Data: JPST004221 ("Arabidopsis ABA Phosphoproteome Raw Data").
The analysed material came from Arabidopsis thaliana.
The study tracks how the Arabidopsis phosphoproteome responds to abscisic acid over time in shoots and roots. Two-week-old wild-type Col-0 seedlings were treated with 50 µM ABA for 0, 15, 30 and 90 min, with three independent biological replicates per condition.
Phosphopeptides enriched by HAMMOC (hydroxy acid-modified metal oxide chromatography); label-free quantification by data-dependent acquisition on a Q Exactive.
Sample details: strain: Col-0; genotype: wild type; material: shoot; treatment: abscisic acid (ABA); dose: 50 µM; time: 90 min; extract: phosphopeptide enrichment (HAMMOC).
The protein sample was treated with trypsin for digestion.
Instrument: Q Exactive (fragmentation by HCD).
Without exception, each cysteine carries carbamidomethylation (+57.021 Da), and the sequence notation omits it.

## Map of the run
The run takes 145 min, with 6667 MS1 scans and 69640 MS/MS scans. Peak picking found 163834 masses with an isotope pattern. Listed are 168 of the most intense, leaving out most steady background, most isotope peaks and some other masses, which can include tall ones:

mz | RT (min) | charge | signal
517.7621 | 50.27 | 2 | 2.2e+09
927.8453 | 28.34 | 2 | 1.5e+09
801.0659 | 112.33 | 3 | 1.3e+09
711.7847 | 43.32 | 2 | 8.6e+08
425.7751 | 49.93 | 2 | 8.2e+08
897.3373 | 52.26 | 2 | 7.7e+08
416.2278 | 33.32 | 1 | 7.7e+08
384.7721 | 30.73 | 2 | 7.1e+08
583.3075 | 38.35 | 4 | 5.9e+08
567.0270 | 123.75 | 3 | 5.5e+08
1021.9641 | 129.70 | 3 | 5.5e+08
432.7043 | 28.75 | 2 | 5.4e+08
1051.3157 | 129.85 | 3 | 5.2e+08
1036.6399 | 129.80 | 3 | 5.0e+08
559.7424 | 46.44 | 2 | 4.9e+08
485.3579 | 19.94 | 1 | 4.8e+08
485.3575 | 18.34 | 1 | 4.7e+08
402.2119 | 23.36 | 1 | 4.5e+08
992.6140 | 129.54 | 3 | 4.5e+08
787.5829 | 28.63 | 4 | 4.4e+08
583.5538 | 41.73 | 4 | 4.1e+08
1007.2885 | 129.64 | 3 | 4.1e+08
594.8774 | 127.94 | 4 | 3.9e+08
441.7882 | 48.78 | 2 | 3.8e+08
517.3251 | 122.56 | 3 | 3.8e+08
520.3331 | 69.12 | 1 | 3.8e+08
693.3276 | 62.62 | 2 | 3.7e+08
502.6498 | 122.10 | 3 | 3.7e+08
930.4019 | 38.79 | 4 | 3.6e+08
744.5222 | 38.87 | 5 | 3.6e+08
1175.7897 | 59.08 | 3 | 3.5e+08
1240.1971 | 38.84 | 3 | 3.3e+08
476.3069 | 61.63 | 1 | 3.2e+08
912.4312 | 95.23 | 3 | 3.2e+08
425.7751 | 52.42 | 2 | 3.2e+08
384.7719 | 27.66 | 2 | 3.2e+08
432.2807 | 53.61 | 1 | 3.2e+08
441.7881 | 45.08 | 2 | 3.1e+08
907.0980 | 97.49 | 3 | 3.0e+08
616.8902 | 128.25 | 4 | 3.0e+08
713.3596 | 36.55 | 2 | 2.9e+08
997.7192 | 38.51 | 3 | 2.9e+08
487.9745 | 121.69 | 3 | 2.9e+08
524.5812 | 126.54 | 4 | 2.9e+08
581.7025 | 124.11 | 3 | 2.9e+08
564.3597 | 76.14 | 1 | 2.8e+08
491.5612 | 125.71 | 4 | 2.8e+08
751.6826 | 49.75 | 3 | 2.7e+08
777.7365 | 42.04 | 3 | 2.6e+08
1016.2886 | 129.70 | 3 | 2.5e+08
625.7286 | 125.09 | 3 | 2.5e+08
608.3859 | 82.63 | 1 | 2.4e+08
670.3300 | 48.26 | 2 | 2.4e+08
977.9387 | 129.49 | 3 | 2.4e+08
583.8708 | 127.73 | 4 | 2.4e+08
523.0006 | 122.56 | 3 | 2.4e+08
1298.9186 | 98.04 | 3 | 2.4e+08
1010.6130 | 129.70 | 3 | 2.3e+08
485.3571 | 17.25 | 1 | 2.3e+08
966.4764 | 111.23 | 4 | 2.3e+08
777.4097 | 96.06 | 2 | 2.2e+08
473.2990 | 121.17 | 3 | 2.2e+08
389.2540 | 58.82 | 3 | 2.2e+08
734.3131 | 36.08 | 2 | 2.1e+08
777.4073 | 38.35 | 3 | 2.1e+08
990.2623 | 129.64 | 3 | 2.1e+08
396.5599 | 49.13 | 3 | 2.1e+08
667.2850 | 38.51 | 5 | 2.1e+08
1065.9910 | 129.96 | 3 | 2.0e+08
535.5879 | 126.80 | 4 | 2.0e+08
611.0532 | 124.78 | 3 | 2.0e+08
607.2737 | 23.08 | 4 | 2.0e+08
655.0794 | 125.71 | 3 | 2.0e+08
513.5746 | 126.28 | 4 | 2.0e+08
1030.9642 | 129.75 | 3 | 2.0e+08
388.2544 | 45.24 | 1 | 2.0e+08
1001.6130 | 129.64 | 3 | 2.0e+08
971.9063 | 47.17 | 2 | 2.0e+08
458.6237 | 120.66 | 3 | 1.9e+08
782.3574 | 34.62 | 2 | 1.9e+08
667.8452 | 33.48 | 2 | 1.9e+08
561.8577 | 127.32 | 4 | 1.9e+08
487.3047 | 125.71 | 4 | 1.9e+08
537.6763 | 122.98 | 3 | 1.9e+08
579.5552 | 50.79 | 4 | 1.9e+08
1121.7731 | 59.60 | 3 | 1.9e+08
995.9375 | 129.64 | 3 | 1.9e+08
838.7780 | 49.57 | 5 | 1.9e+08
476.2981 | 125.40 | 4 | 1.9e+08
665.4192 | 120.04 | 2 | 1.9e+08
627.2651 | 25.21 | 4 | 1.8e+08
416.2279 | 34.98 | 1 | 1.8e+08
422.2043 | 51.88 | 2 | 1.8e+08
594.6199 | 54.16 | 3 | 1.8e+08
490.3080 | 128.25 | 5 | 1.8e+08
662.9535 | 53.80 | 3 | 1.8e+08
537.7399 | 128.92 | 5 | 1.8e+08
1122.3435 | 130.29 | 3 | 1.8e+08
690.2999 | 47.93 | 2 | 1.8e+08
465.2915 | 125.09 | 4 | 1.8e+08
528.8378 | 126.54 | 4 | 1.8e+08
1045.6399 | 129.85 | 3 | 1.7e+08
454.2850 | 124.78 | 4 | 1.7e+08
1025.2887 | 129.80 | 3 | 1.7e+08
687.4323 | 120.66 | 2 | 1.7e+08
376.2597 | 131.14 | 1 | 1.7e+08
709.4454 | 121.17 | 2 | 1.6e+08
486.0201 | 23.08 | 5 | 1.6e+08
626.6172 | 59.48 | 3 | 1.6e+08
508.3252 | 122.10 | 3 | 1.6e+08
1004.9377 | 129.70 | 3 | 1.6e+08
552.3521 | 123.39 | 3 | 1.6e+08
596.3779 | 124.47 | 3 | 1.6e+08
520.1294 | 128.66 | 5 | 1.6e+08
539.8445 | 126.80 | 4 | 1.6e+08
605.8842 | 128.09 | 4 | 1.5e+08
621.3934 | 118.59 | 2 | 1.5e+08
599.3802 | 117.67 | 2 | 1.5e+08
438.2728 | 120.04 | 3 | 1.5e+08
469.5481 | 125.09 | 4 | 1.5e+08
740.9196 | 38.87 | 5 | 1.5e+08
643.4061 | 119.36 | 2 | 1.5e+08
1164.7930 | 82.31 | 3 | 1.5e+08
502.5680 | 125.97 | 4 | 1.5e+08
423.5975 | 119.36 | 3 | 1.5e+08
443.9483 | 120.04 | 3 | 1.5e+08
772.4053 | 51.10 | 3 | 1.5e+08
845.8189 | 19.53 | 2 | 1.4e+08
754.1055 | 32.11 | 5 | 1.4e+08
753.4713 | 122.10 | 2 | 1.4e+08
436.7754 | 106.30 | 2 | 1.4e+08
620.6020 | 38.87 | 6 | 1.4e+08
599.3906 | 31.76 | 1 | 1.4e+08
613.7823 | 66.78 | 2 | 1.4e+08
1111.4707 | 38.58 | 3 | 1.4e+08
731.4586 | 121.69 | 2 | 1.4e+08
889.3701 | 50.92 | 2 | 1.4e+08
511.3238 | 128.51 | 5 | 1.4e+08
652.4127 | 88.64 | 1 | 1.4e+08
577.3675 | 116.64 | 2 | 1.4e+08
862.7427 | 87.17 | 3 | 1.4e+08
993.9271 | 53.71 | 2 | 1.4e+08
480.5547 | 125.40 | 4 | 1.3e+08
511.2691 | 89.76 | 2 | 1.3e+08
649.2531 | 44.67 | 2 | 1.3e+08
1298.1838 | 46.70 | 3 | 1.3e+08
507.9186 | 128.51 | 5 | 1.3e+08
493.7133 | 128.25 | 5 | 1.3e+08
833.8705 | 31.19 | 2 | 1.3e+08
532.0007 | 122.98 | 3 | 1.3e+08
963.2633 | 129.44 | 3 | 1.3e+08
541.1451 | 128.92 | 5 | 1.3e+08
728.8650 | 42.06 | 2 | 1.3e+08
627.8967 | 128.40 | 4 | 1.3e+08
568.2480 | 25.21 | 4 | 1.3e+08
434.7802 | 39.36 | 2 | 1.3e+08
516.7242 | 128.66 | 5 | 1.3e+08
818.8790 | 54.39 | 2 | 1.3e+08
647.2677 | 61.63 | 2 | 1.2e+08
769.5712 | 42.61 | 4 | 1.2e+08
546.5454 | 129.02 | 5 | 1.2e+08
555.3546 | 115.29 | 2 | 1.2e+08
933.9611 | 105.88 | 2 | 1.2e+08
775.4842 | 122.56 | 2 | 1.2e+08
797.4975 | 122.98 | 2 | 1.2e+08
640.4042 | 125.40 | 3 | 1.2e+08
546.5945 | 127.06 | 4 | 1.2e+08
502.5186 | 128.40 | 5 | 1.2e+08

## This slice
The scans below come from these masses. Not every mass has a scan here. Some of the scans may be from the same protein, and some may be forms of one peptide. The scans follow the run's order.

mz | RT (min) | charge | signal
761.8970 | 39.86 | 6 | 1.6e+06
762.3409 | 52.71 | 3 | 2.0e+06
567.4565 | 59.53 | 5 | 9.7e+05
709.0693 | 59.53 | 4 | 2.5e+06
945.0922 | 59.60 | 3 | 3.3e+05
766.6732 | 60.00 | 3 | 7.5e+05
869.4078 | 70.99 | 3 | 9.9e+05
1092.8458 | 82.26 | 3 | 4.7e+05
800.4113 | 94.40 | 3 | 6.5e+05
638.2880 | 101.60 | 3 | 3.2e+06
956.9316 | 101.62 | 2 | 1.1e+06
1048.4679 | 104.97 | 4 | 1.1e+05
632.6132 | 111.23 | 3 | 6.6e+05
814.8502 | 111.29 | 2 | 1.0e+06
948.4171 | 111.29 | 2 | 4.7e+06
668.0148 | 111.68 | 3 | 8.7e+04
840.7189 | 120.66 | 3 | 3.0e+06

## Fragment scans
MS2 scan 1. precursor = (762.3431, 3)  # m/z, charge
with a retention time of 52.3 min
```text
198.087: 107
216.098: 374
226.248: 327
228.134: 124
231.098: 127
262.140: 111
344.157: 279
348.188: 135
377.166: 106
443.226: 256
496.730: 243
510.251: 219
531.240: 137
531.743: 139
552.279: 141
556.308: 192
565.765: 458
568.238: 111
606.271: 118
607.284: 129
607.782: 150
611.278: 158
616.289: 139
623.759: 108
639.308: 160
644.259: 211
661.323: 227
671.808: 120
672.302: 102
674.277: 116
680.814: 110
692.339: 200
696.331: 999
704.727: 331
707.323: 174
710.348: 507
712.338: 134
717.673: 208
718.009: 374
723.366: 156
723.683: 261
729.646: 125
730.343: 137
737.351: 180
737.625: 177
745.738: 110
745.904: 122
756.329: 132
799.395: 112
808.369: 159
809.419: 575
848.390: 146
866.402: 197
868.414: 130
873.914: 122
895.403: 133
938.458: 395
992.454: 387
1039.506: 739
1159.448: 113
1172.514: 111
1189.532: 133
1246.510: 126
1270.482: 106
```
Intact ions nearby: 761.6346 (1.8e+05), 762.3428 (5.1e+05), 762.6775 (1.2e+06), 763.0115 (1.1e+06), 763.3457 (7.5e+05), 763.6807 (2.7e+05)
Interpretation: VSGHETVSS[Phospho]PGQTELGSGFSNK
ID confidence: more likely than not
Other contenders: VSGHETVS[Phospho]SPGQTELGSGFSNK [less likely]
Source protein: Growth-regulating factor 1 (GRF1, O81001)
Assignments under the best match: 696.331 -> y7 | 1039.506 -> y10 | 809.419 -> y8 | 710.348 -> b7 | 938.458 -> y9 | 661.323 -> y13 2+ | 692.339 -> b7-H2O | 866.402 -> b9-H3PO4 | 639.308 -> y6 | 611.278 -> b6 | 552.279 -> y5 | 348.188 -> y3 | 1246.510 -> b12 | 674.277 -> b13 2+ | 623.759 -> b12 2+

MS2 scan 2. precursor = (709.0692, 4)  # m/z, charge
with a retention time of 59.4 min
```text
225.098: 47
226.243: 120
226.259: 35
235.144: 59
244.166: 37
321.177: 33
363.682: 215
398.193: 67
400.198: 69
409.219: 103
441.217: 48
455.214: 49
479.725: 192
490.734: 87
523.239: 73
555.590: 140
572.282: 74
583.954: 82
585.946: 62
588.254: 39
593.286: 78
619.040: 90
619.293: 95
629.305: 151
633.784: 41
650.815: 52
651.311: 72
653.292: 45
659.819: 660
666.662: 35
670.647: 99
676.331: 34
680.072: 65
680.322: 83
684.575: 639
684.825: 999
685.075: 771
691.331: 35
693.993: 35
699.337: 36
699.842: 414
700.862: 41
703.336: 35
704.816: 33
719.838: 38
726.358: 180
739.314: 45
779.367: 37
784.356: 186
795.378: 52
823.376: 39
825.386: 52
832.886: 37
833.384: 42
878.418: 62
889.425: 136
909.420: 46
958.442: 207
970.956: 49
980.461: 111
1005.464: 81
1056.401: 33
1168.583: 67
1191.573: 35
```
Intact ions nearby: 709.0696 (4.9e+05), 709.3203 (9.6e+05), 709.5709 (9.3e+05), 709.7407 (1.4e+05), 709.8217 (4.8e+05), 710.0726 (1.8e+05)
Interpretation: VYHSHDGLAPHSHEPIYS[Phospho]PGYFSR
ID confidence: almost certain
Source protein: Urease accessory protein G (AT9943_LOCUS8474, A0A7G2EHD2)
Assignments: 684.825 -> precursor-H3PO4 4+ isotope | 685.075 -> precursor-H3PO4 4+ 2nd isotope | 684.575 -> precursor-H3PO4 4+ | 363.682 -> y6 2+ | 958.442 -> y8-H3PO4 | 479.725 -> y8-H3PO4 2+ | 784.356 -> b14 2+ | 726.358 -> y6 | 629.305 -> y5 | 555.590 -> b15 3+ | 889.425 -> b16 2+ | 980.461 -> b9 | 409.219 -> y3 | 490.734 -> b9 2+ | 1005.464 -> b18-H3PO4 2+ | 593.286 -> b16 3+ | 572.282 -> y4 | 523.239 -> b14 3+ | 651.311 -> b12 2+ | 400.198 -> b3 | 1168.583 -> y10-H3PO4 | 398.193 -> y7-H3PO4 2+ | 878.418 -> y15-H3PO4 2+ | 235.144 -> a2 | 795.378 -> y7-H3PO4 | 455.214 -> b8 2+ | 970.956 -> b17 2+ | 225.098 -> internal HS | 909.420 -> b8 | 739.314 -> b6 | 833.384 -> b15 2+ isotope | 633.784 -> y10 2+ | 588.254 -> internal PHSHE | 719.838 -> b13 2+ | 832.886 -> b15 2+ | 704.816 -> precursor-NH3 4+

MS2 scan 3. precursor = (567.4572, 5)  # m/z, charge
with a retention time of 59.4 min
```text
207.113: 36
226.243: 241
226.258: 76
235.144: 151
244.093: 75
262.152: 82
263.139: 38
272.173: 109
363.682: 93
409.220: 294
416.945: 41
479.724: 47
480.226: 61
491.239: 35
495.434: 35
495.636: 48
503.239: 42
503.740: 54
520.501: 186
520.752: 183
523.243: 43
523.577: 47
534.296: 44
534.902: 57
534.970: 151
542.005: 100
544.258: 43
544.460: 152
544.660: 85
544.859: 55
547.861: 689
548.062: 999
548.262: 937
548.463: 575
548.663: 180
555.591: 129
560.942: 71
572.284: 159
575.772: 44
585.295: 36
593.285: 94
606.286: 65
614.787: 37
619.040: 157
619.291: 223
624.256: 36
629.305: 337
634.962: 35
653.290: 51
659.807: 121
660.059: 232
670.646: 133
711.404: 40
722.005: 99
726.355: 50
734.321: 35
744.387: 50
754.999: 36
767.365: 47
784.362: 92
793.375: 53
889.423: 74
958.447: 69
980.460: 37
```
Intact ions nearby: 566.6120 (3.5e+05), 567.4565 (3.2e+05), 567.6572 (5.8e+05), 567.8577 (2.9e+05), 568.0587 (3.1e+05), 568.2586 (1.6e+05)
The same neutral mass as scan 2, in a different charge state and at about the same time. The peaks in common include that scan's b15 3+, b16 2+, b16 3+, y3, y4, y5, y6 and y6 2+.
Interpretation: VYHSHDGLAPHSHEPIYS[Phospho]PGYFSR
ID confidence: highly likely
Source protein: Urease accessory protein G (AT9943_LOCUS8474, A0A7G2EHD2)
Assignments: 548.062 -> precursor-H3PO4 5+ isotope | 548.262 -> precursor-H3PO4 5+ 2nd isotope | 547.861 -> precursor-H3PO4 5+ | 548.463 -> precursor-H3PO4 5+ 3rd isotope | 629.305 -> y5 | 409.220 -> y3 | 572.284 -> y4 | 235.144 -> a2 | 555.591 -> b15 3+ | 593.285 -> b16 3+ | 363.682 -> y6 2+ | 784.362 -> b14 2+ | 262.152 -> y2 | 889.423 -> b16 2+ | 958.447 -> y8-H3PO4 | 480.226 -> b13 3+ | 726.355 -> y6 | 479.724 -> y8-H3PO4 2+ | 523.577 -> b14 3+ isotope | 523.243 -> b14 3+ | 263.139 -> b2 | 980.460 -> b9

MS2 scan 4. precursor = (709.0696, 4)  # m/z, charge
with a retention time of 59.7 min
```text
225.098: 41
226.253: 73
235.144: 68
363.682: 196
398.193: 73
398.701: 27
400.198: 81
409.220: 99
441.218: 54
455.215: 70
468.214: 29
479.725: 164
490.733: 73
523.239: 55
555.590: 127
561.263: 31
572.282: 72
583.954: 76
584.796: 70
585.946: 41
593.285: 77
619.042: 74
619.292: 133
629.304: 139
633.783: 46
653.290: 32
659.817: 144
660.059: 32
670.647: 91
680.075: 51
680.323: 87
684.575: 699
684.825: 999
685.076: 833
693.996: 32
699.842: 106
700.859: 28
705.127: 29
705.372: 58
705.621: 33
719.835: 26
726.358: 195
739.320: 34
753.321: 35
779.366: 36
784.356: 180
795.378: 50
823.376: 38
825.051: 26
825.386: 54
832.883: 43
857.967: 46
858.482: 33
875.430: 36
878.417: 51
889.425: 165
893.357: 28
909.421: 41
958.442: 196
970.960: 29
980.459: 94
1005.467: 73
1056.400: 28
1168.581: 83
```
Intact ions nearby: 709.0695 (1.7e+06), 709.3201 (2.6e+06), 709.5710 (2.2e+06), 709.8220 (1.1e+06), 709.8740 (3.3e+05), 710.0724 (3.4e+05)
The same neutral mass as scan 3, at another charge and at about the same time. Recurring here: that scan's b15 3+, b16 2+, b16 3+, y3, y4, y5, y6 and y6 2+.
Interpretation: VYHSHDGLAPHSHEPIYS[Phospho]PGYFSR
ID confidence: almost certain
Source protein: Urease accessory protein G (AT9943_LOCUS8474, A0A7G2EHD2)
Assignments: 684.825 -> precursor-H3PO4 4+ isotope | 685.076 -> precursor-H3PO4 4+ 2nd isotope | 684.575 -> precursor-H3PO4 4+ | 363.682 -> y6 2+ | 958.442 -> y8-H3PO4 | 726.358 -> y6 | 784.356 -> b14 2+ | 889.425 -> b16 2+ | 479.725 -> y8-H3PO4 2+ | 629.304 -> y5 | 555.590 -> b15 3+ | 409.220 -> y3 | 980.459 -> b9 | 1168.581 -> y10-H3PO4 | 400.198 -> b3 | 593.285 -> b16 3+ | 398.193 -> y7-H3PO4 2+ | 490.733 -> b9 2+ | 1005.467 -> b18-H3PO4 2+ | 572.282 -> y4 | 455.215 -> b8 2+ | 584.796 -> y10-H3PO4 2+ | 235.144 -> a2 | 523.239 -> b14 3+ | 878.417 -> y15-H3PO4 2+ | 795.378 -> y7-H3PO4 | 633.783 -> y10 2+ | 832.883 -> b15 2+ | 225.098 -> internal HS | 909.421 -> b8 | 739.320 -> b6 | 970.960 -> b17 2+ | 893.357 -> y7 | 719.835 -> b13 2+

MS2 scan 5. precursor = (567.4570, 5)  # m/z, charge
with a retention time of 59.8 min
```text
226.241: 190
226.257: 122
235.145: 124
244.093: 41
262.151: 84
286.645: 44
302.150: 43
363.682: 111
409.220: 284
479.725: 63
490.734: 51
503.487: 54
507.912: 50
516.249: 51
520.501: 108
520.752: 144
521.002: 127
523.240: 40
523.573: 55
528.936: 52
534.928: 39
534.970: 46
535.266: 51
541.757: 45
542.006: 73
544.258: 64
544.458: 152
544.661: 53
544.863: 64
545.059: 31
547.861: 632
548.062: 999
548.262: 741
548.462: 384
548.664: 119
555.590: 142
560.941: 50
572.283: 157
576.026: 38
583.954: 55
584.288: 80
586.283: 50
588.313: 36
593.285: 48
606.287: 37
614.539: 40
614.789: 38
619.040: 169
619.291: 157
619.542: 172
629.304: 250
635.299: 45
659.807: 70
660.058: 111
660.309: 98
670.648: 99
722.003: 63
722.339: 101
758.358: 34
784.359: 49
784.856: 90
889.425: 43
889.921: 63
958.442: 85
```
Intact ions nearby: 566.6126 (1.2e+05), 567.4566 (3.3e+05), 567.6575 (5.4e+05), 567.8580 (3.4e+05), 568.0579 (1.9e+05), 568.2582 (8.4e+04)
Same neutral mass as scan 4, in a different charge state and at about the same time. The peaks in common include scan 4's b14 3+, b15 3+, b16 2+, b16 3+, y3, y4, y5 and y6 2+.
Interpretation: VYHSHDGLAPHSHEPIYS[Phospho]PGYFSR
ID confidence: highly likely
Source protein: Urease accessory protein G (AT9943_LOCUS8474, A0A7G2EHD2)
Assignments: 548.062 -> precursor-H3PO4 5+ isotope | 548.262 -> precursor-H3PO4 5+ 2nd isotope | 547.861 -> precursor-H3PO4 5+ | 548.462 -> precursor-H3PO4 5+ 3rd isotope | 409.220 -> y3 | 629.304 -> y5 | 572.283 -> y4 | 555.590 -> b15 3+ | 235.145 -> a2 | 363.682 -> y6 2+ | 784.856 -> b14 2+ isotope | 958.442 -> y8-H3PO4 | 262.151 -> y2 | 479.725 -> y8-H3PO4 2+ | 889.921 -> b16 2+ isotope | 523.573 -> b14 3+ isotope | 490.734 -> b9 2+ | 784.359 -> b14 2+ | 593.285 -> b16 3+ | 286.645 -> y4 2+ | 889.425 -> b16 2+ | 523.240 -> b14 3+

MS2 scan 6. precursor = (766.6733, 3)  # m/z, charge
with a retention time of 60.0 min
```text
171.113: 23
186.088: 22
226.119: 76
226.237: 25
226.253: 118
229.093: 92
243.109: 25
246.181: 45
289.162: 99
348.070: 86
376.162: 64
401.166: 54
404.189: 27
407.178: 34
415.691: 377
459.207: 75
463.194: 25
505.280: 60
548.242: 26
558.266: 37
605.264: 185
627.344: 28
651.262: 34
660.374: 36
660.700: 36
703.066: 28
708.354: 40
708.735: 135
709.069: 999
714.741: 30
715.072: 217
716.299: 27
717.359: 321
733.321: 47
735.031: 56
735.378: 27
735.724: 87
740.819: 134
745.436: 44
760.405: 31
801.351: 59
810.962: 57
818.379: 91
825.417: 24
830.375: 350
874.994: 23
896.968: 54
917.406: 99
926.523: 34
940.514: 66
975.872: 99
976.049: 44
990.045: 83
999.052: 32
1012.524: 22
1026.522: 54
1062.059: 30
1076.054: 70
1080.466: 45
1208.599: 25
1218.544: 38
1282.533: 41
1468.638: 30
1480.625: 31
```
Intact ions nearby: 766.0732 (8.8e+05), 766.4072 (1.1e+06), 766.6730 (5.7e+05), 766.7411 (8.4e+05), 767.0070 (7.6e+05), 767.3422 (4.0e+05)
Interpretation: NNFSLNQPTSDYSPQGGSN[Deamidated]GGR
ID confidence: almost certain
Source protein: Transcription factor bHLH128 (BHLH128, Q8H102)
Assignments: 415.691 -> y9 2+ | 830.375 -> y9 | 605.264 -> y7 | 740.819 -> y15 2+ | 917.406 -> y10 | 289.162 -> y3 | 229.093 -> b2 | 818.379 -> b7 | 459.207 -> y10 2+ | 376.162 -> b3 | 801.351 -> b7-NH3 | 401.166 -> internal PTSD | 733.321 -> y8 | 1080.466 -> y11 | 1282.533 -> y13 | 1218.544 -> b11 | 558.266 -> b5-H2O | 407.178 -> y9-NH3 2+ | 651.262 -> internal PTSDYS | 1480.625 -> y15 | 1468.638 -> b13 | 404.189 -> y4 | 716.299 -> y8-NH3 | 548.242 -> y6 | 463.194 -> b4 | 243.109 -> internal QGG

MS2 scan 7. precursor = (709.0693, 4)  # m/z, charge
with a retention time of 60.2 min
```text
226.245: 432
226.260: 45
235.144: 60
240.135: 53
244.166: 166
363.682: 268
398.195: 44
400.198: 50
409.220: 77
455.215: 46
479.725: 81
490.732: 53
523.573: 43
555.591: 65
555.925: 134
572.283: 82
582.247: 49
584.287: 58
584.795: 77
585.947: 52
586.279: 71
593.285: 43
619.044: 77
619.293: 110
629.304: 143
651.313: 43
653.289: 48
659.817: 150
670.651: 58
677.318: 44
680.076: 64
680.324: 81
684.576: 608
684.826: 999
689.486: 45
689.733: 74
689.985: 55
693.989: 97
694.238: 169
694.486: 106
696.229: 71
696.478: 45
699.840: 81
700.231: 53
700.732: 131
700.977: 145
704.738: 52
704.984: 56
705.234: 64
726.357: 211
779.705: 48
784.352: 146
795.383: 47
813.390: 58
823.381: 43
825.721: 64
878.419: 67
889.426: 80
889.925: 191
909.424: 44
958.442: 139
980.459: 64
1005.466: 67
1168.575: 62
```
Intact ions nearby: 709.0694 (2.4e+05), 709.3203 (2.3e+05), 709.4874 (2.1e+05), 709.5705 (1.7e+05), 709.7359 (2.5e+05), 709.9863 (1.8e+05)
The same precursor as scan 2. The peaks in common include scan 2's b15 3+, b16 2+, b16 3+, y3, y4, y5, y6 and y6 2+.
Interpretation: VYHSHDGLAPHSHEPIYS[Phospho]PGYFSR
ID confidence: almost certain
Source protein: Urease accessory protein G (AT9943_LOCUS8474, A0A7G2EHD2)
Assignments: 684.826 -> precursor-H3PO4 4+ isotope | 684.576 -> precursor-H3PO4 4+ | 363.682 -> y6 2+ | 726.357 -> y6 | 784.352 -> b14 2+ | 629.304 -> y5 | 958.442 -> y8-H3PO4 | 572.283 -> y4 | 479.725 -> y8-H3PO4 2+ | 889.426 -> b16 2+ | 409.220 -> y3 | 584.795 -> y10-H3PO4 2+ | 878.419 -> y15-H3PO4 2+ | 1005.466 -> b18-H3PO4 2+ | 555.591 -> b15 3+ | 980.459 -> b9 | 1168.575 -> y10-H3PO4 | 235.144 -> a2 | 490.732 -> b9 2+ | 400.198 -> b3 | 795.383 -> y7-H3PO4 | 455.215 -> b8 2+ | 909.424 -> b8 | 398.195 -> y7-H3PO4 2+ | 593.285 -> b16 3+

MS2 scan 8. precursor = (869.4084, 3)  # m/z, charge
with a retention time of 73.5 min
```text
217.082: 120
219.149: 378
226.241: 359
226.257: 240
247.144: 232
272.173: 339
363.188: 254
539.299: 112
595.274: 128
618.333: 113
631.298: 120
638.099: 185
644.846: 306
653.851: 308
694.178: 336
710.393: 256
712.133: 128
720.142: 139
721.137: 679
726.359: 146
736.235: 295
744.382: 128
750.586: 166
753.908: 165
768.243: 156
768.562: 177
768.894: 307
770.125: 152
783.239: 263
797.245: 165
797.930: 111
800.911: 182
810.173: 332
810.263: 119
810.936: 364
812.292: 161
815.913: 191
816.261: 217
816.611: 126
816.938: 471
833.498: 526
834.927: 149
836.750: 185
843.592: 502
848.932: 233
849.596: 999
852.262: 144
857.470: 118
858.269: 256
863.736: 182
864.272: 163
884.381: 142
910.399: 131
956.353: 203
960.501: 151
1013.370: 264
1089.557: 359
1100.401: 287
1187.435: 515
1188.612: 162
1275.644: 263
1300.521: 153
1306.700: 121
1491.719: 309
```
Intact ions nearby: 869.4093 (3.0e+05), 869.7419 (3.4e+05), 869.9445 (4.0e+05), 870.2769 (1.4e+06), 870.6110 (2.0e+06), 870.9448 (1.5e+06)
Interpretation: FVIKAS[Phospho]LCCEDRSDLLPDM[Oxidation]IK
ID confidence: about even
Source protein: Transcription factor bHLH30 (BHLH30, Q9S7Y1), if the peptide is right
Assignments: 219.149 -> a2 | 247.144 -> b2 | 836.750 -> precursor-H3PO4 3+ | 863.736 -> precursor-NH3 3+ | 960.501 -> y8 | 726.359 -> b6 | 884.381 -> y14 2+

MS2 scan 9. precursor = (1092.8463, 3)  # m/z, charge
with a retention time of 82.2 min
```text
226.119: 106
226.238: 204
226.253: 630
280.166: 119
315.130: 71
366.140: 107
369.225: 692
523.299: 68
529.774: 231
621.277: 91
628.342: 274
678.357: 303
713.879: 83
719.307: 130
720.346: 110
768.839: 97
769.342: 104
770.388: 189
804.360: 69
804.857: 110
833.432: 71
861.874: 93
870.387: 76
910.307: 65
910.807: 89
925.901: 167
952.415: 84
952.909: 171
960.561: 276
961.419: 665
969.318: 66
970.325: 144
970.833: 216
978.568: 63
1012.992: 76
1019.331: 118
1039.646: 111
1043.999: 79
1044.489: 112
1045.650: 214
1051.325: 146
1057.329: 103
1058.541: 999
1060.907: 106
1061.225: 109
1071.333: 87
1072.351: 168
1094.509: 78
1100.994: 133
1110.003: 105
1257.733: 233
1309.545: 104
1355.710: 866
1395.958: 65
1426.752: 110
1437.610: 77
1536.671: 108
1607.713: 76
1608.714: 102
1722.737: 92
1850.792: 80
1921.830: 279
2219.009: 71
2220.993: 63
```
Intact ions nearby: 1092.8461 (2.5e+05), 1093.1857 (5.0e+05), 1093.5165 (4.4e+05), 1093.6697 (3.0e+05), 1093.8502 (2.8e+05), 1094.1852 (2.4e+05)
Interpretation: DGVTQNEHQGDQQVADQAPTVPQIVAT[Phospho]PPR
ID confidence: highly likely
Source protein: RING-type domain-containing protein (AXX17_At3g07120, A0A384LAJ8)
Assignments: 1058.541 -> y9 | 1355.710 -> y12 | 369.225 -> y3 | 961.419 -> b18 2+ | 678.357 -> y12 2+ | 1921.830 -> b18 | 960.561 -> y9-H3PO4 | 1257.733 -> y12-H3PO4 | 529.774 -> y9 2+ | 952.909 -> b18-NH3 2+ | 925.901 -> b17 2+ | 1100.994 -> b21-H2O 2+ | 719.307 -> b13 2+ | 804.857 -> b15 2+ isotope | 720.346 -> y6 | 1426.752 -> y13 | 1536.671 -> b14 | 226.119 -> internal PQ | 1110.003 -> b21 2+ | 1309.545 -> b12 | 769.342 -> b14 2+ isotope | 1608.714 -> b15 isotope | 768.839 -> b14 2+ | 861.874 -> b16 2+ | 1722.737 -> b16 | 621.277 -> y5 | 952.415 -> b18-H2O 2+ | 713.879 -> y13 2+ | 1850.792 -> b17 | 1437.610 -> b13 | 1607.713 -> b15 | 833.432 -> y7 | 315.130 -> internal ADQ | 2219.009 -> b21 | 804.360 -> b15 2+ | 523.299 -> y5-H3PO4

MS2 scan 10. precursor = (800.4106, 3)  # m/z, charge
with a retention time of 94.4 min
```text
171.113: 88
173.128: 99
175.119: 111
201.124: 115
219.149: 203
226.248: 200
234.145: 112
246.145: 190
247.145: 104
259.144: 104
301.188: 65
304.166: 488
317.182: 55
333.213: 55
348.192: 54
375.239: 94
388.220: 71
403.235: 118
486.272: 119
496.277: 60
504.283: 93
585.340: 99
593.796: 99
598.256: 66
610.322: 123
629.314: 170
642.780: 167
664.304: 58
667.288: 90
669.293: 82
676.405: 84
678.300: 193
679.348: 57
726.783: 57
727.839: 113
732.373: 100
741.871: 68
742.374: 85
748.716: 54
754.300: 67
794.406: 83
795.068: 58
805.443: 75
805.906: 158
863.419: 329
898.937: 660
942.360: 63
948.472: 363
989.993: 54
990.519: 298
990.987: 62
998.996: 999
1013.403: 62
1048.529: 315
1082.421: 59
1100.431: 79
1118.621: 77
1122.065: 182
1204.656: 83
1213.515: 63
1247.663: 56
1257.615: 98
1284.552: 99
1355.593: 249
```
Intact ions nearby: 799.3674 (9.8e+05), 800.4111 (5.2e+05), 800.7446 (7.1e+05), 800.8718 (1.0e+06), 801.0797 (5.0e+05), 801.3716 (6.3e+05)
Interpretation: GVFVTVADFSEEKGQETTSLVR
ID confidence: almost certain
Source protein: Enoyl reductase (ER) domain-containing protein (AN1_LOCUS4085, A0A654EHM6)
Assignments: 998.996 -> y18 2+ | 898.937 -> y16 2+ | 304.166 -> b3 | 948.472 -> y17 2+ | 863.419 -> y15 2+ | 1048.529 -> y19 2+ | 990.519 -> y9 | 219.149 -> internal VF-CO | 1122.065 -> y20 2+ | 805.906 -> y14 2+ | 486.272 -> b5-H2O | 403.235 -> b4 | 201.124 -> internal VT | 175.119 -> y1 | 247.145 -> internal VF | 732.373 -> y13 2+ | 585.340 -> b6-H2O | 173.128 -> internal VT-CO | 375.239 -> a4 | 504.283 -> b5 | 171.113 -> internal VA | 676.405 -> y6 | 794.406 -> precursor-H2O 3+ | 1118.621 -> y10 | 805.443 -> y7 | 1247.663 -> y11 | 348.192 -> internal FVT | 989.993 -> y18-H2O 2+

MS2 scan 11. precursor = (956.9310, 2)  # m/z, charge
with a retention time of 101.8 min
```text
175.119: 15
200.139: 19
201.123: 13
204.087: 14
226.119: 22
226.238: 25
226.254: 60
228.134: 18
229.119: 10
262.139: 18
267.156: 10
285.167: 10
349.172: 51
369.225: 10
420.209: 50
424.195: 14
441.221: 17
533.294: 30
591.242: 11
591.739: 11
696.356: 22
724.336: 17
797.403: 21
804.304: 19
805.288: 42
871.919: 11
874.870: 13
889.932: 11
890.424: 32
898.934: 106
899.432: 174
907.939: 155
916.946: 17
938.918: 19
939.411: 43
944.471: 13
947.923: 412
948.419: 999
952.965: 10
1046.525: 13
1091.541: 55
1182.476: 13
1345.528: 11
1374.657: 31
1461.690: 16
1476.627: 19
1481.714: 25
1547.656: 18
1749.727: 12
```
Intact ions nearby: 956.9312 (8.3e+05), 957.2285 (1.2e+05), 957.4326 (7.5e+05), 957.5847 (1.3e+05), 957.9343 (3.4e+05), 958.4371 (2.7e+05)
Interpretation: QRS[Phospho]SPADFFTYLASDK
ID confidence: more likely than not
Other contenders: QRSS[Phospho]PADFFTYLASDK [less likely]
Source protein: Transcription factor bHLH128 (BHLH128, Q8H102)
Assignments under the best match: 948.419 -> precursor-NH3 2+ | 947.923 -> precursor-H2O 2+ | 907.939 -> precursor-H3PO4 2+ | 1091.541 -> y9 | 349.172 -> y3 | 420.209 -> y4 | 805.288 -> b7-NH3 | 1374.657 -> y12 | 533.294 -> y5 | 696.356 -> y6 | 797.403 -> y7 | 1476.627 -> b12-NH3 | 804.304 -> b7-H2O | 1547.656 -> b13-NH3 | 262.139 -> y2 | 724.336 -> b7-H3PO4 | 441.221 -> b4-H3PO4 | 1461.690 -> y13 | 944.471 -> y8 | 874.870 -> b15-H2O 2+ | 1749.727 -> b15-NH3 | 285.167 -> b2 | 267.156 -> b2-H2O

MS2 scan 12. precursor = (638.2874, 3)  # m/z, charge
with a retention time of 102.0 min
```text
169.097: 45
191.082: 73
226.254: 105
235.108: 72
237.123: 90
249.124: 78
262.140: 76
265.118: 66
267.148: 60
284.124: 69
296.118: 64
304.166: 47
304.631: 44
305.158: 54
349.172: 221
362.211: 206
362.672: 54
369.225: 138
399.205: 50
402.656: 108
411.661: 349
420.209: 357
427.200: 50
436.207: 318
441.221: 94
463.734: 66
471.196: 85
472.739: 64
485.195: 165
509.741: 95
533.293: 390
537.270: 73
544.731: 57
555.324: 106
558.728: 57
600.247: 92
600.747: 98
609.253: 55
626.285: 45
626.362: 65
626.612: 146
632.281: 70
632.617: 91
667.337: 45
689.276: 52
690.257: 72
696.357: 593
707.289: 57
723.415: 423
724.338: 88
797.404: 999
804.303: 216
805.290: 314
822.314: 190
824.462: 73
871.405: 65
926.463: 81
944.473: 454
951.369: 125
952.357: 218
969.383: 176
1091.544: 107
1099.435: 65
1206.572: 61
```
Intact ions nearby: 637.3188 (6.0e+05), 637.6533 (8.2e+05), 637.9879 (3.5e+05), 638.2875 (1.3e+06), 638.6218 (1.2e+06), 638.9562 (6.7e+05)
Interpretation: QRSS[Phospho]PADFFTYLASDK
ID confidence: more likely than not
Other contenders: QRS[Phospho]SPADFFTYLASDK [less likely]
Source protein: Transcription factor bHLH128 (BHLH128, Q8H102)
Assignments under the best match: 797.404 -> y7 | 696.357 -> y6 | 944.473 -> y8 | 533.293 -> y5 | 420.209 -> y4 | 411.661 -> b7 2+ | 436.207 -> b8-H3PO4 2+ | 805.290 -> b7-NH3 | 349.172 -> y3 | 952.357 -> b8-NH3 | 804.303 -> b7-H2O | 822.314 -> b7 | 969.383 -> b8 | 485.195 -> b8 2+ | 951.369 -> b8-H2O | 402.656 -> b7-H2O 2+ | 1091.544 -> y9 | 600.747 -> b10-H2O 2+ isotope | 509.741 -> b9-H3PO4 2+ | 441.221 -> b4-H3PO4 | 600.247 -> b10-H2O 2+ | 632.617 -> precursor-NH3 3+ | 237.123 -> internal TY-CO | 724.338 -> b7-H3PO4 | 926.463 -> y8-H2O | 249.124 -> internal FT | 262.140 -> y2 | 537.270 -> y9-H2O 2+ | 690.257 -> b6-NH3 | 632.281 -> precursor-H2O 3+ | 284.124 -> internal PAD | 265.118 -> internal TY | 463.734 -> y8-H2O 2+ | 871.405 -> b8-H3PO4 | 472.739 -> y8 2+ | 1206.572 -> y10 | 267.148 -> y5 2+ | 558.728 -> b9 2+ | 707.289 -> b6 | 609.253 -> b10 2+ | 362.672 -> b7-H3PO4 2+ | 305.158 -> b6-H3PO4 2+ | 689.276 -> b6-H2O | 399.205 -> y7 2+ | 169.097 -> internal PA

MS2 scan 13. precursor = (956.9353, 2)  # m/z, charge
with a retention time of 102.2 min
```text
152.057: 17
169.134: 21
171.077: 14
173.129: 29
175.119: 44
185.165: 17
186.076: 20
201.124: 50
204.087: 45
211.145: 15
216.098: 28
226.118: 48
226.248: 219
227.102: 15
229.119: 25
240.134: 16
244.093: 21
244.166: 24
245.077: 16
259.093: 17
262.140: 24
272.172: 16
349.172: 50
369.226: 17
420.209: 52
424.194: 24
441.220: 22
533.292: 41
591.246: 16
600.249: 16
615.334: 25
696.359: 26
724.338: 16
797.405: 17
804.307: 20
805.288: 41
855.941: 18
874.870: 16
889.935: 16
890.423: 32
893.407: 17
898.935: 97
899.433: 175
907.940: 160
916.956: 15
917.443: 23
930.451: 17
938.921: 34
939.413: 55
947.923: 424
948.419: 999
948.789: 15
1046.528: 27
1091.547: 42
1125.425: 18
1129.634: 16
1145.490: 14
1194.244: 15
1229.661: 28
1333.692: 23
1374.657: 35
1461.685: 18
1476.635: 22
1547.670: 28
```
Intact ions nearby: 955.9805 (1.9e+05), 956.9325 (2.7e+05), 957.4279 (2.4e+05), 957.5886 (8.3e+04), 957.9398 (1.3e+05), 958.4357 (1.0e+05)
Interpretation: QRS[Phospho]SPADFFTYLASDK
ID confidence: about even
Other contenders: QRSS[Phospho]PADFFTYLASDK [about even]
Source protein: Transcription factor bHLH128 (BHLH128, Q8H102)
Assignments under the best match: 948.419 -> precursor-NH3 2+ | 947.923 -> precursor-H2O 2+ | 907.940 -> precursor-H3PO4 2+ | 420.209 -> y4 | 349.172 -> y3 | 1091.547 -> y9 | 533.292 -> y5 | 805.288 -> b7-NH3 | 1374.657 -> y12 | 1547.670 -> b13-NH3 | 696.359 -> y6 | 262.140 -> y2 | 441.220 -> b4-H3PO4 | 804.307 -> b7-H2O | 1461.685 -> y13 | 797.405 -> y7 | 874.870 -> b15-H2O 2+ | 724.338 -> b7-H3PO4 | 600.249 -> b10-H2O 2+

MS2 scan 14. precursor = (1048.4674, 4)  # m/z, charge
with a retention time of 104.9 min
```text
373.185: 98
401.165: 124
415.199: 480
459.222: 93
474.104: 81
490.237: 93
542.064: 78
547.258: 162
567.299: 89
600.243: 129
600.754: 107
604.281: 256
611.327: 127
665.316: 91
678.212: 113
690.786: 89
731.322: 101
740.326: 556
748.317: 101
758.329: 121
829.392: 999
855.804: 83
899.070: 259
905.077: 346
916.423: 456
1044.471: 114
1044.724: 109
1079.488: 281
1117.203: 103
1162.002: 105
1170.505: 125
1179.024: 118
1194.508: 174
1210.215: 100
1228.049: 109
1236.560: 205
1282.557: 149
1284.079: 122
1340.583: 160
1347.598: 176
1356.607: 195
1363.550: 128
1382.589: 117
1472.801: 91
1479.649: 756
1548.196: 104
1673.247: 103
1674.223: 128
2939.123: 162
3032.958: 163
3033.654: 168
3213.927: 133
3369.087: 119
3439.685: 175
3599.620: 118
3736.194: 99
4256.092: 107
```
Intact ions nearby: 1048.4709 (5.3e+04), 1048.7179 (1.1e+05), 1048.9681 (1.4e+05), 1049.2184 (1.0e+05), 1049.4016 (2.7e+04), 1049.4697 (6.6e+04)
Interpretation: QRSS[Phospho]PADFFTYLASDKNNFSLNQPTSDYSPQGGSNGGR
ID confidence: about even
Other contenders: QRSSPADFFTY[Phospho]LASDKNNFSLNQPTSDYSPQGGSNGGR [less likely]; QRS[Phospho]SPADFFTYLASDKNNFSLNQPTSDYSPQGGSNGGR [less likely]; QRSSPADFFT[Phospho]YLASDKNNFSLNQPTSDYSPQGGSNGGR [less likely]
Source protein: Transcription factor bHLH128 (BHLH128, Q8H102)
Assignments under the best match: 829.392 -> y9 | 1479.649 -> y15 | 740.326 -> y15 2+ | 415.199 -> y9 2+ | 916.423 -> y10 | 1079.488 -> y11 | 604.281 -> y7 | 1356.607 -> b23 2+ | 1347.598 -> b23-H2O 2+ | 1194.508 -> y12 | 547.258 -> y6 | 600.243 -> b10-H2O 2+ | 1170.505 -> b20-NH3 2+ | 401.165 -> internal PTSD | 1179.024 -> b20 2+ | 1382.589 -> y14 | 731.322 -> y15-H2O 2+ | 490.237 -> y5 | 690.786 -> b11 2+

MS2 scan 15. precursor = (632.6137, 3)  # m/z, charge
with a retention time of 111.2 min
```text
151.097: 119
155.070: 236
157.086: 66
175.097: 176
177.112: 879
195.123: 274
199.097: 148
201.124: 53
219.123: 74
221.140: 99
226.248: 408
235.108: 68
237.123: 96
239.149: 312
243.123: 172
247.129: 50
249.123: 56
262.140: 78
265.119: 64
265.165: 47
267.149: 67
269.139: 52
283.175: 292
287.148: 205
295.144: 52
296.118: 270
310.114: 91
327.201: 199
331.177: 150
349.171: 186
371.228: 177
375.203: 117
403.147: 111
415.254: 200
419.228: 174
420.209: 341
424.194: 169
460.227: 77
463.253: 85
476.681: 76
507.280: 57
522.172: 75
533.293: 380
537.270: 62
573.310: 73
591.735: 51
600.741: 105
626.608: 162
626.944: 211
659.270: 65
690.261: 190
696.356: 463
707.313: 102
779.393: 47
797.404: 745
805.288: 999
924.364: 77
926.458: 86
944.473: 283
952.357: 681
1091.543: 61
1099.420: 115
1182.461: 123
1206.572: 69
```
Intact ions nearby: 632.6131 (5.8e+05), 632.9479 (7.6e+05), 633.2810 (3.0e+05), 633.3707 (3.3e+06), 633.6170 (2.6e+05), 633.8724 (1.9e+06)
Interpretation: [Gln->pyro-Glu]-QRSS[Phospho]PADFFTYLASDK
ID confidence: more likely than not
Other contenders: [Gln->pyro-Glu]-QRS[Phospho]SPADFFTYLASDK [less likely]
Source protein: Transcription factor bHLH128 (BHLH128, Q8H102)
Assignments under the best match: 805.288 -> b7 | 797.404 -> y7 | 952.357 -> b8 | 696.356 -> y6 | 533.293 -> y5 | 420.209 -> y4 | 944.473 -> y8 | 626.944 -> precursor-H2O 3+ isotope | 690.261 -> b6 | 349.171 -> y3 | 424.194 -> b4-H3PO4 | 626.608 -> precursor-H2O 3+ | 1182.461 -> b10-H2O | 1099.420 -> b9 | 403.147 -> b7 2+ | 600.741 -> b10 2+ | 707.313 -> b7-H3PO4 | 237.123 -> internal TY-CO | 310.114 -> b5 2+ | 926.458 -> y8-H2O | 262.140 -> y2 | 924.364 -> a8 | 476.681 -> b8 2+ | 522.172 -> b4 | 1206.572 -> y10 | 267.149 -> y5 2+ | 265.119 -> internal TY | 537.270 -> y9-H2O 2+ | 1091.543 -> y9 | 249.123 -> internal FT | 295.144 -> internal FF | 591.735 -> b10-H2O 2+ | 779.393 -> y7-H2O

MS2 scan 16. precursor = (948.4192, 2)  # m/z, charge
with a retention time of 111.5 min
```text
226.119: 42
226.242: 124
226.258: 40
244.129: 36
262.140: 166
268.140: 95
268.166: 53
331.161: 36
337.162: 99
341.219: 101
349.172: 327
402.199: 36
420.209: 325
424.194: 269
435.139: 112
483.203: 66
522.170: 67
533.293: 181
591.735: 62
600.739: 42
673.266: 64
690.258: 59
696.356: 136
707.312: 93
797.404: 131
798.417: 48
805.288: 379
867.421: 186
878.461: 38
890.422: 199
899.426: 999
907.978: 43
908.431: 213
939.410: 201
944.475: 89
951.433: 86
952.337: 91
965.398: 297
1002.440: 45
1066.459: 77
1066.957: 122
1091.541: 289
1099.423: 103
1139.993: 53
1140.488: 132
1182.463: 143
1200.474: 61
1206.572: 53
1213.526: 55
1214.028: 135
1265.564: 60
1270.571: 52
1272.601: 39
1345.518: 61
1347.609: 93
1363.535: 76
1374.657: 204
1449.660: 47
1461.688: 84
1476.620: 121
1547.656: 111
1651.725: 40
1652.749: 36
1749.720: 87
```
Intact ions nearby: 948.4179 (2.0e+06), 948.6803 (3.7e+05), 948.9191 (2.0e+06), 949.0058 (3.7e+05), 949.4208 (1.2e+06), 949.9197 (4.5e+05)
Interpretation: [Gln->pyro-Glu]-QRS[Phospho]SPADFFTYLASDK
ID confidence: highly likely
Source protein: Transcription factor bHLH128 (BHLH128, Q8H102)
Assignments: 899.426 -> precursor-H3PO4 2+ | 805.288 -> b7 | 349.172 -> y3 | 420.209 -> y4 | 1091.541 -> y9 | 424.194 -> b4-H3PO4 | 1374.657 -> y12 | 939.410 -> precursor-H2O 2+ | 533.293 -> y5 | 262.140 -> y2 | 1182.463 -> b10-H2O | 696.356 -> y6 | 797.404 -> y7 | 1476.620 -> b12 | 435.139 -> b3 | 1547.656 -> b13 | 1099.423 -> b9 | 337.162 -> b3-H3PO4 | 268.140 -> b2 | 707.312 -> b7-H3PO4 | 944.475 -> y8 | 1749.720 -> b15 | 1461.688 -> y13 | 1363.535 -> b11 | 522.170 -> b4 | 673.266 -> b11-H2O 2+ | 591.735 -> b10-H2O 2+ | 1200.474 -> b10 | 1345.518 -> b11-H2O | 1265.564 -> b11-H3PO4 | 690.258 -> b6 | 1206.572 -> y10 | 600.739 -> b10 2+ | 1651.725 -> b15-H3PO4 | 402.199 -> y4-H2O | 244.129 -> y2-H2O | 331.161 -> y3-H2O

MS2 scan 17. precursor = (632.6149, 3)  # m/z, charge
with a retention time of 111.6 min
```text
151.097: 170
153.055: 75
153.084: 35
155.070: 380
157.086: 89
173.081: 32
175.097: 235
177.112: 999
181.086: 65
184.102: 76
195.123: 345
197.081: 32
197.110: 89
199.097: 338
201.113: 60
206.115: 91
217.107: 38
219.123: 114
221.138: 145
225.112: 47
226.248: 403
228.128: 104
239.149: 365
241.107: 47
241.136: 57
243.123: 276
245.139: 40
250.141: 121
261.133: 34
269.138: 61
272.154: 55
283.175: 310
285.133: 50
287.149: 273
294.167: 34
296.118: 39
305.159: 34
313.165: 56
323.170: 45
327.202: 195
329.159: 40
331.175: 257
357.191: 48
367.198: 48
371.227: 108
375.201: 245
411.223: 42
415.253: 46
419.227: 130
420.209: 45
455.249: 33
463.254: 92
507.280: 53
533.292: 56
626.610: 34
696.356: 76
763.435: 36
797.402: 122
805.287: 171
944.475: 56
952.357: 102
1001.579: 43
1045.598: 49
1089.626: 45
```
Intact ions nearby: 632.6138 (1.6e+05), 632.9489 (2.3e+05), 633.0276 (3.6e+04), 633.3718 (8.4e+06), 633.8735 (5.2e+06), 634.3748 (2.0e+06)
The same neutral mass as scan 16, at another charge and at about the same time. A modification may sit on another residue here, which would move the fragments between the two sites. Recurring here: that scan's b7, y4, y5, y6, y7 and y8.
Interpretation: [Gln->pyro-Glu]-QRSS[Phospho]PADFFTYLASDK
ID confidence: more likely than not
Other contenders: [Gln->pyro-Glu]-QRS[Phospho]SPADFFTYLASDK [less likely]
Source protein: Transcription factor bHLH128 (BHLH128, Q8H102)
Assignments under the best match: 805.287 -> b7 | 797.402 -> y7 | 952.357 -> b8 | 696.356 -> y6 | 944.475 -> y8 | 533.292 -> y5 | 420.209 -> y4 | 626.610 -> precursor-H2O 3+

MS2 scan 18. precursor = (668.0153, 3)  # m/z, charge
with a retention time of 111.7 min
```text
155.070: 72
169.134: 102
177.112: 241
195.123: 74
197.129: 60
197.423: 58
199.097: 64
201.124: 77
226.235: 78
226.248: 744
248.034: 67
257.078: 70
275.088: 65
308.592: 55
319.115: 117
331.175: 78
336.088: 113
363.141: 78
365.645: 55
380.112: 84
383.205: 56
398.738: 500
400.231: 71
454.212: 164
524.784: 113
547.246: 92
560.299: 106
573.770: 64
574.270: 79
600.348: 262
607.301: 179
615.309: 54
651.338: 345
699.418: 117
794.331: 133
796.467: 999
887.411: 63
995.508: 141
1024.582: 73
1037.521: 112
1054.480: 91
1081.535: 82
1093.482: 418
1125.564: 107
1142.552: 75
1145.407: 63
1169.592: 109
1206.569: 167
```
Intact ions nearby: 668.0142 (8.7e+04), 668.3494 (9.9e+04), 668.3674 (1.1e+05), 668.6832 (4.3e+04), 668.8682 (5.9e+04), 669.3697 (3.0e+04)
Interpretation: RWS[Phospho]IGNLADIPVSLPGAR
ID confidence: highly likely
Source protein: hypothetical protein (At4g30060, A0A384KYE2)
Assignments: 796.467 -> y8 | 398.738 -> y8 2+ | 1093.482 -> b9 | 600.348 -> y6 | 1206.569 -> b10 | 454.212 -> b7 2+ | 995.508 -> b9-H3PO4 | 794.331 -> b6 | 699.418 -> y7 | 169.134 -> internal PV-CO | 547.246 -> b9 2+ | 201.124 -> internal SL | 1024.582 -> y10 | 400.231 -> y4 | 197.129 -> internal PV | 383.205 -> y4-NH3

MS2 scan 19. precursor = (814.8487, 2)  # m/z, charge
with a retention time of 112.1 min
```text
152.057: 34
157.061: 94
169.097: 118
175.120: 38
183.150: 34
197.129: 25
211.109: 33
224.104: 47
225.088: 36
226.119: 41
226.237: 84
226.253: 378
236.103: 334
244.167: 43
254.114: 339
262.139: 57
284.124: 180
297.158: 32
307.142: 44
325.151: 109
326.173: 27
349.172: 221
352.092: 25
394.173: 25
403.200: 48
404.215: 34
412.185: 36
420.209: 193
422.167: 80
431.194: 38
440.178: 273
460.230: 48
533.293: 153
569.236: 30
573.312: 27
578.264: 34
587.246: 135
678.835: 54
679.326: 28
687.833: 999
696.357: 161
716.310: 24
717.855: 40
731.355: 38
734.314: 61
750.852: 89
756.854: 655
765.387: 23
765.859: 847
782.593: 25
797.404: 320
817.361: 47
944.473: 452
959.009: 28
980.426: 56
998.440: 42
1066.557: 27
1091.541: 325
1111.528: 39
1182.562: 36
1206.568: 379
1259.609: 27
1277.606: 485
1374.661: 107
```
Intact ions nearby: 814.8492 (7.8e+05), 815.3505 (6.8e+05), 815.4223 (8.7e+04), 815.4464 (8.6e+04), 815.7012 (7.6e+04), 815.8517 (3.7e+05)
Against scan 16, this peptide measures about 267.14 Da lighter. Shared peaks include scan 16's y4, y5, y6, y7, y8, y9, y10 and y12.
Interpretation: S[Phospho]SPADFFTYLASDK
ID confidence: more likely than not
Other contenders: SS[Phospho]PADFFTYLASDK [less likely]
Source protein: Transcription factor bHLH128 (BHLH128, Q8H102)
Assignments under the best match: 687.833 -> y12 2+ | 765.859 -> precursor-H3PO4 2+ | 1277.606 -> y11 | 944.473 -> y8 | 1206.568 -> y10 | 254.114 -> b3-H3PO4 | 1091.541 -> y9 | 797.404 -> y7 | 440.178 -> b5-H3PO4 | 349.172 -> y3 | 420.209 -> y4 | 284.124 -> internal PAD | 696.357 -> y6 | 533.293 -> y5 | 587.246 -> b6-H3PO4 | 169.097 -> internal PA | 325.151 -> b4-H3PO4 | 1374.661 -> y12 | 157.061 -> b2-H3PO4 | 734.314 -> b7-H3PO4 | 262.139 -> y2 | 431.194 -> internal PADF | 731.355 -> y13 2+ | 412.185 -> internal FTY | 578.264 -> internal PADFF | 679.326 -> y6-NH3 | 352.092 -> b3 | 394.173 -> internal FTY-H2O

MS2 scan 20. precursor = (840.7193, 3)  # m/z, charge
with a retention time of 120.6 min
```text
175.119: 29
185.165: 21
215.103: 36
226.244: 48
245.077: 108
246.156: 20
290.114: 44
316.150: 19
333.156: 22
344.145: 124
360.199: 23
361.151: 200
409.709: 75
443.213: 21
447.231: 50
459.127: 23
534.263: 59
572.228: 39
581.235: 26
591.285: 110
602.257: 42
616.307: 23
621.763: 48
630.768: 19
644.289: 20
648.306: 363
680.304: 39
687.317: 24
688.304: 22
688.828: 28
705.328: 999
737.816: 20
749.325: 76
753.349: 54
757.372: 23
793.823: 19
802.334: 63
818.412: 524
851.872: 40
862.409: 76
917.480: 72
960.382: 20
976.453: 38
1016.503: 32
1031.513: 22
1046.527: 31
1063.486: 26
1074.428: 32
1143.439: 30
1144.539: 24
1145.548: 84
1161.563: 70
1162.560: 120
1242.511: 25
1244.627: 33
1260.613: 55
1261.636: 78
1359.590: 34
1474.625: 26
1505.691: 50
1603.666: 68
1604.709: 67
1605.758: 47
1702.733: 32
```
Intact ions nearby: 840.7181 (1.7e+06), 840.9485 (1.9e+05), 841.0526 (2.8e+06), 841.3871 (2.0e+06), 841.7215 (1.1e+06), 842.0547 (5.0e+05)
Interpretation: YGS[Phospho]APGSFLNSVVDEVIGGGSSNAR
ID confidence: almost certain
Source protein: Transcription factor bHLH128 (BHLH128, Q8H102)
Assignments: 705.328 -> y8 | 818.412 -> y9 | 648.306 -> y7 | 361.151 -> b4-H3PO4 | 344.145 -> internal VDE | 1162.560 -> b12-H3PO4 | 591.285 -> y6 | 245.077 -> internal DE | 749.325 -> b8-H3PO4 | 862.409 -> b9-H3PO4 | 409.709 -> y9 2+ | 917.480 -> y10 | 1603.666 -> b15 | 534.263 -> y5 | 1260.613 -> y13 | 447.231 -> y4 | 1505.691 -> b15-H3PO4 | 290.114 -> b3-H3PO4 | 602.257 -> b7-H3PO4 | 976.453 -> b10-H3PO4 | 215.103 -> internal VD | 1359.590 -> b13 | 1074.428 -> b10 | 1702.733 -> b16 | 1046.527 -> y11 | 175.119 -> y1 | 1063.486 -> b11-H3PO4 | 1474.625 -> b14 | 1242.511 -> b12-H2O | 687.317 -> y8-H2O | 360.199 -> y3 | 459.127 -> b4 | 616.307 -> internal PGSFLN | 688.304 -> y8-NH3 | 1031.513 -> y21 2+ | 443.213 -> internal VVDE | 960.382 -> b9 | 246.156 -> y2

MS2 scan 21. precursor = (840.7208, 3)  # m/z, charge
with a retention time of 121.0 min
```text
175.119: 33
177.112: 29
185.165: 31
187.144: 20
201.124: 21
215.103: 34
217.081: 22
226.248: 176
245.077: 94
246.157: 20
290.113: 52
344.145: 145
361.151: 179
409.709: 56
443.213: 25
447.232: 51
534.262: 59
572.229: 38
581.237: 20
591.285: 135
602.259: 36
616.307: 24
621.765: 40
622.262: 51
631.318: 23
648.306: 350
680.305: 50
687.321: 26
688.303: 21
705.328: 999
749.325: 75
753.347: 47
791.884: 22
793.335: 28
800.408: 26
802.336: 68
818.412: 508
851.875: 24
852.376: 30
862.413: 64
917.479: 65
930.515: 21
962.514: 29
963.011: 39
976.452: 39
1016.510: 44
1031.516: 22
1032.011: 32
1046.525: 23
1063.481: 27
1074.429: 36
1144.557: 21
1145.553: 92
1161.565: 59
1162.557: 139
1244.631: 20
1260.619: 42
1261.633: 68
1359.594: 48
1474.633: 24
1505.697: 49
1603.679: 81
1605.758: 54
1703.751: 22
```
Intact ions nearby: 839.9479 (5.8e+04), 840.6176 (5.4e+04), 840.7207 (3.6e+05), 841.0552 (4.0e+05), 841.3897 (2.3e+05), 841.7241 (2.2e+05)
The same precursor as scan 20 and at about the same time. The peaks in common include scan 20's y7, y8, y9, y9 2+, y10, y11, y13 and y21 2+.
Interpretation: YGS[Phospho]APGSFLNSVVDEVIGGGSSNAR
ID confidence: highly likely
Other contenders: YGSAPGS[Phospho]FLNSVVDEVIGGGSSNAR [less likely]
Source protein: Transcription factor bHLH128 (BHLH128, Q8H102)
Assignments under the best match: 705.328 -> y8 | 818.412 -> y9 | 648.306 -> y7 | 361.151 -> b4-H3PO4 | 344.145 -> internal VDE | 1162.557 -> b12-H3PO4 | 591.285 -> y6 | 245.077 -> internal DE | 1603.679 -> b15 | 749.325 -> b8-H3PO4 | 1261.633 -> b13-H3PO4 | 917.479 -> y10 | 862.413 -> b9-H3PO4 | 534.262 -> y5 | 409.709 -> y9 2+ | 290.113 -> b3-H3PO4 | 447.232 -> y4 | 1505.697 -> b15-H3PO4 | 1359.594 -> b13 | 1260.619 -> y13 | 976.452 -> b10-H3PO4 | 602.259 -> b7-H3PO4 | 1074.429 -> b10 | 215.103 -> internal VD | 175.119 -> y1 | 1032.011 -> y21 2+ isotope | 1063.481 -> b11-H3PO4 | 687.321 -> y8-H2O | 800.408 -> y9-H2O | 443.213 -> internal VVDE | 616.307 -> internal PGSFLN | 1474.633 -> b14 | 1046.525 -> y11 | 1031.516 -> y21 2+ | 217.081 -> internal DE-CO | 688.303 -> y8-NH3 | 246.157 -> y2

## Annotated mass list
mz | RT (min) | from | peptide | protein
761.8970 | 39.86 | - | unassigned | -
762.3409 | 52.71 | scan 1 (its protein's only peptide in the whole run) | VSGHETVSS[Phospho]PGQTELGSGFSNK (site uncertain) | GRF1 (rests on one peptide)
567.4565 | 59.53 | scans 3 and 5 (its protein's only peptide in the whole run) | VYHSHDGLAPHSHEPIYS[Phospho]PGYFSR | Urease accessory protein G (A0A7G2EHD2) (rests on one peptide)
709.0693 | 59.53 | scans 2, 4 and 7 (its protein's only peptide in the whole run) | VYHSHDGLAPHSHEPIYS[Phospho]PGYFSR | Urease accessory protein G (A0A7G2EHD2) (rests on one peptide)
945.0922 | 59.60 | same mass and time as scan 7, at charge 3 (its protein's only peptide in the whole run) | VYHSHDGLAPHSHEPIYS[Phospho]PGYFSR | Urease accessory protein G (A0A7G2EHD2) (rests on one peptide)
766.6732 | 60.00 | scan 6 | NNFSLNQPTSDYSPQGGSN[Deamidated]GGR | BHLH128
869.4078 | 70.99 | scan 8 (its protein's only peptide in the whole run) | FVIKAS[Phospho]LCCEDRSDLLPDM[Oxidation]IK (uncertain) | BHLH30, if the peptide is right (rests on one peptide)
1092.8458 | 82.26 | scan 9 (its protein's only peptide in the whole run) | DGVTQNEHQGDQQVADQAPTVPQIVAT[Phospho]PPR | RING-type domain-containing protein (A0A384LAJ8) (rests on one peptide)
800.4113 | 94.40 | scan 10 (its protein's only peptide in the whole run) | GVFVTVADFSEEKGQETTSLVR | Enoyl reductase (ER) domain-containing protein (A0A654EHM6) (rests on one peptide)
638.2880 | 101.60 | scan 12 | QRSS[Phospho]PADFFTYLASDK (site uncertain) | BHLH128
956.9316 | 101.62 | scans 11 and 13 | QRS[Phospho]SPADFFTYLASDK (site uncertain) | BHLH128
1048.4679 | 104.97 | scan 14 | QRSS[Phospho]PADFFTYLASDKNNFSLNQPTSDYSPQGGSNGGR (site uncertain) | BHLH128
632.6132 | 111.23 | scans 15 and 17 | [Gln->pyro-Glu]-QRSS[Phospho]PADFFTYLASDK (site uncertain) | BHLH128
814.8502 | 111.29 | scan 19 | S[Phospho]SPADFFTYLASDK (site uncertain) | BHLH128
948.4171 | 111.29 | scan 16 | [Gln->pyro-Glu]-QRS[Phospho]SPADFFTYLASDK | BHLH128
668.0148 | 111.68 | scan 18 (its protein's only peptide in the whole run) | RWS[Phospho]IGNLADIPVSLPGAR | hypothetical protein (A0A384KYE2) (rests on one peptide)
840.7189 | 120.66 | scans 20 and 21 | YGS[Phospho]APGSFLNSVVDEVIGGGSSNAR | BHLH128

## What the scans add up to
- Scans 6, 11, 12, 13, 14, 15, 16, 17, 19, 20 and 21: 5 peptides of Transcription factor bHLH128 (BHLH128, Q8H102). These scans cover residues 26-50 and 142-179 of its 362 residues.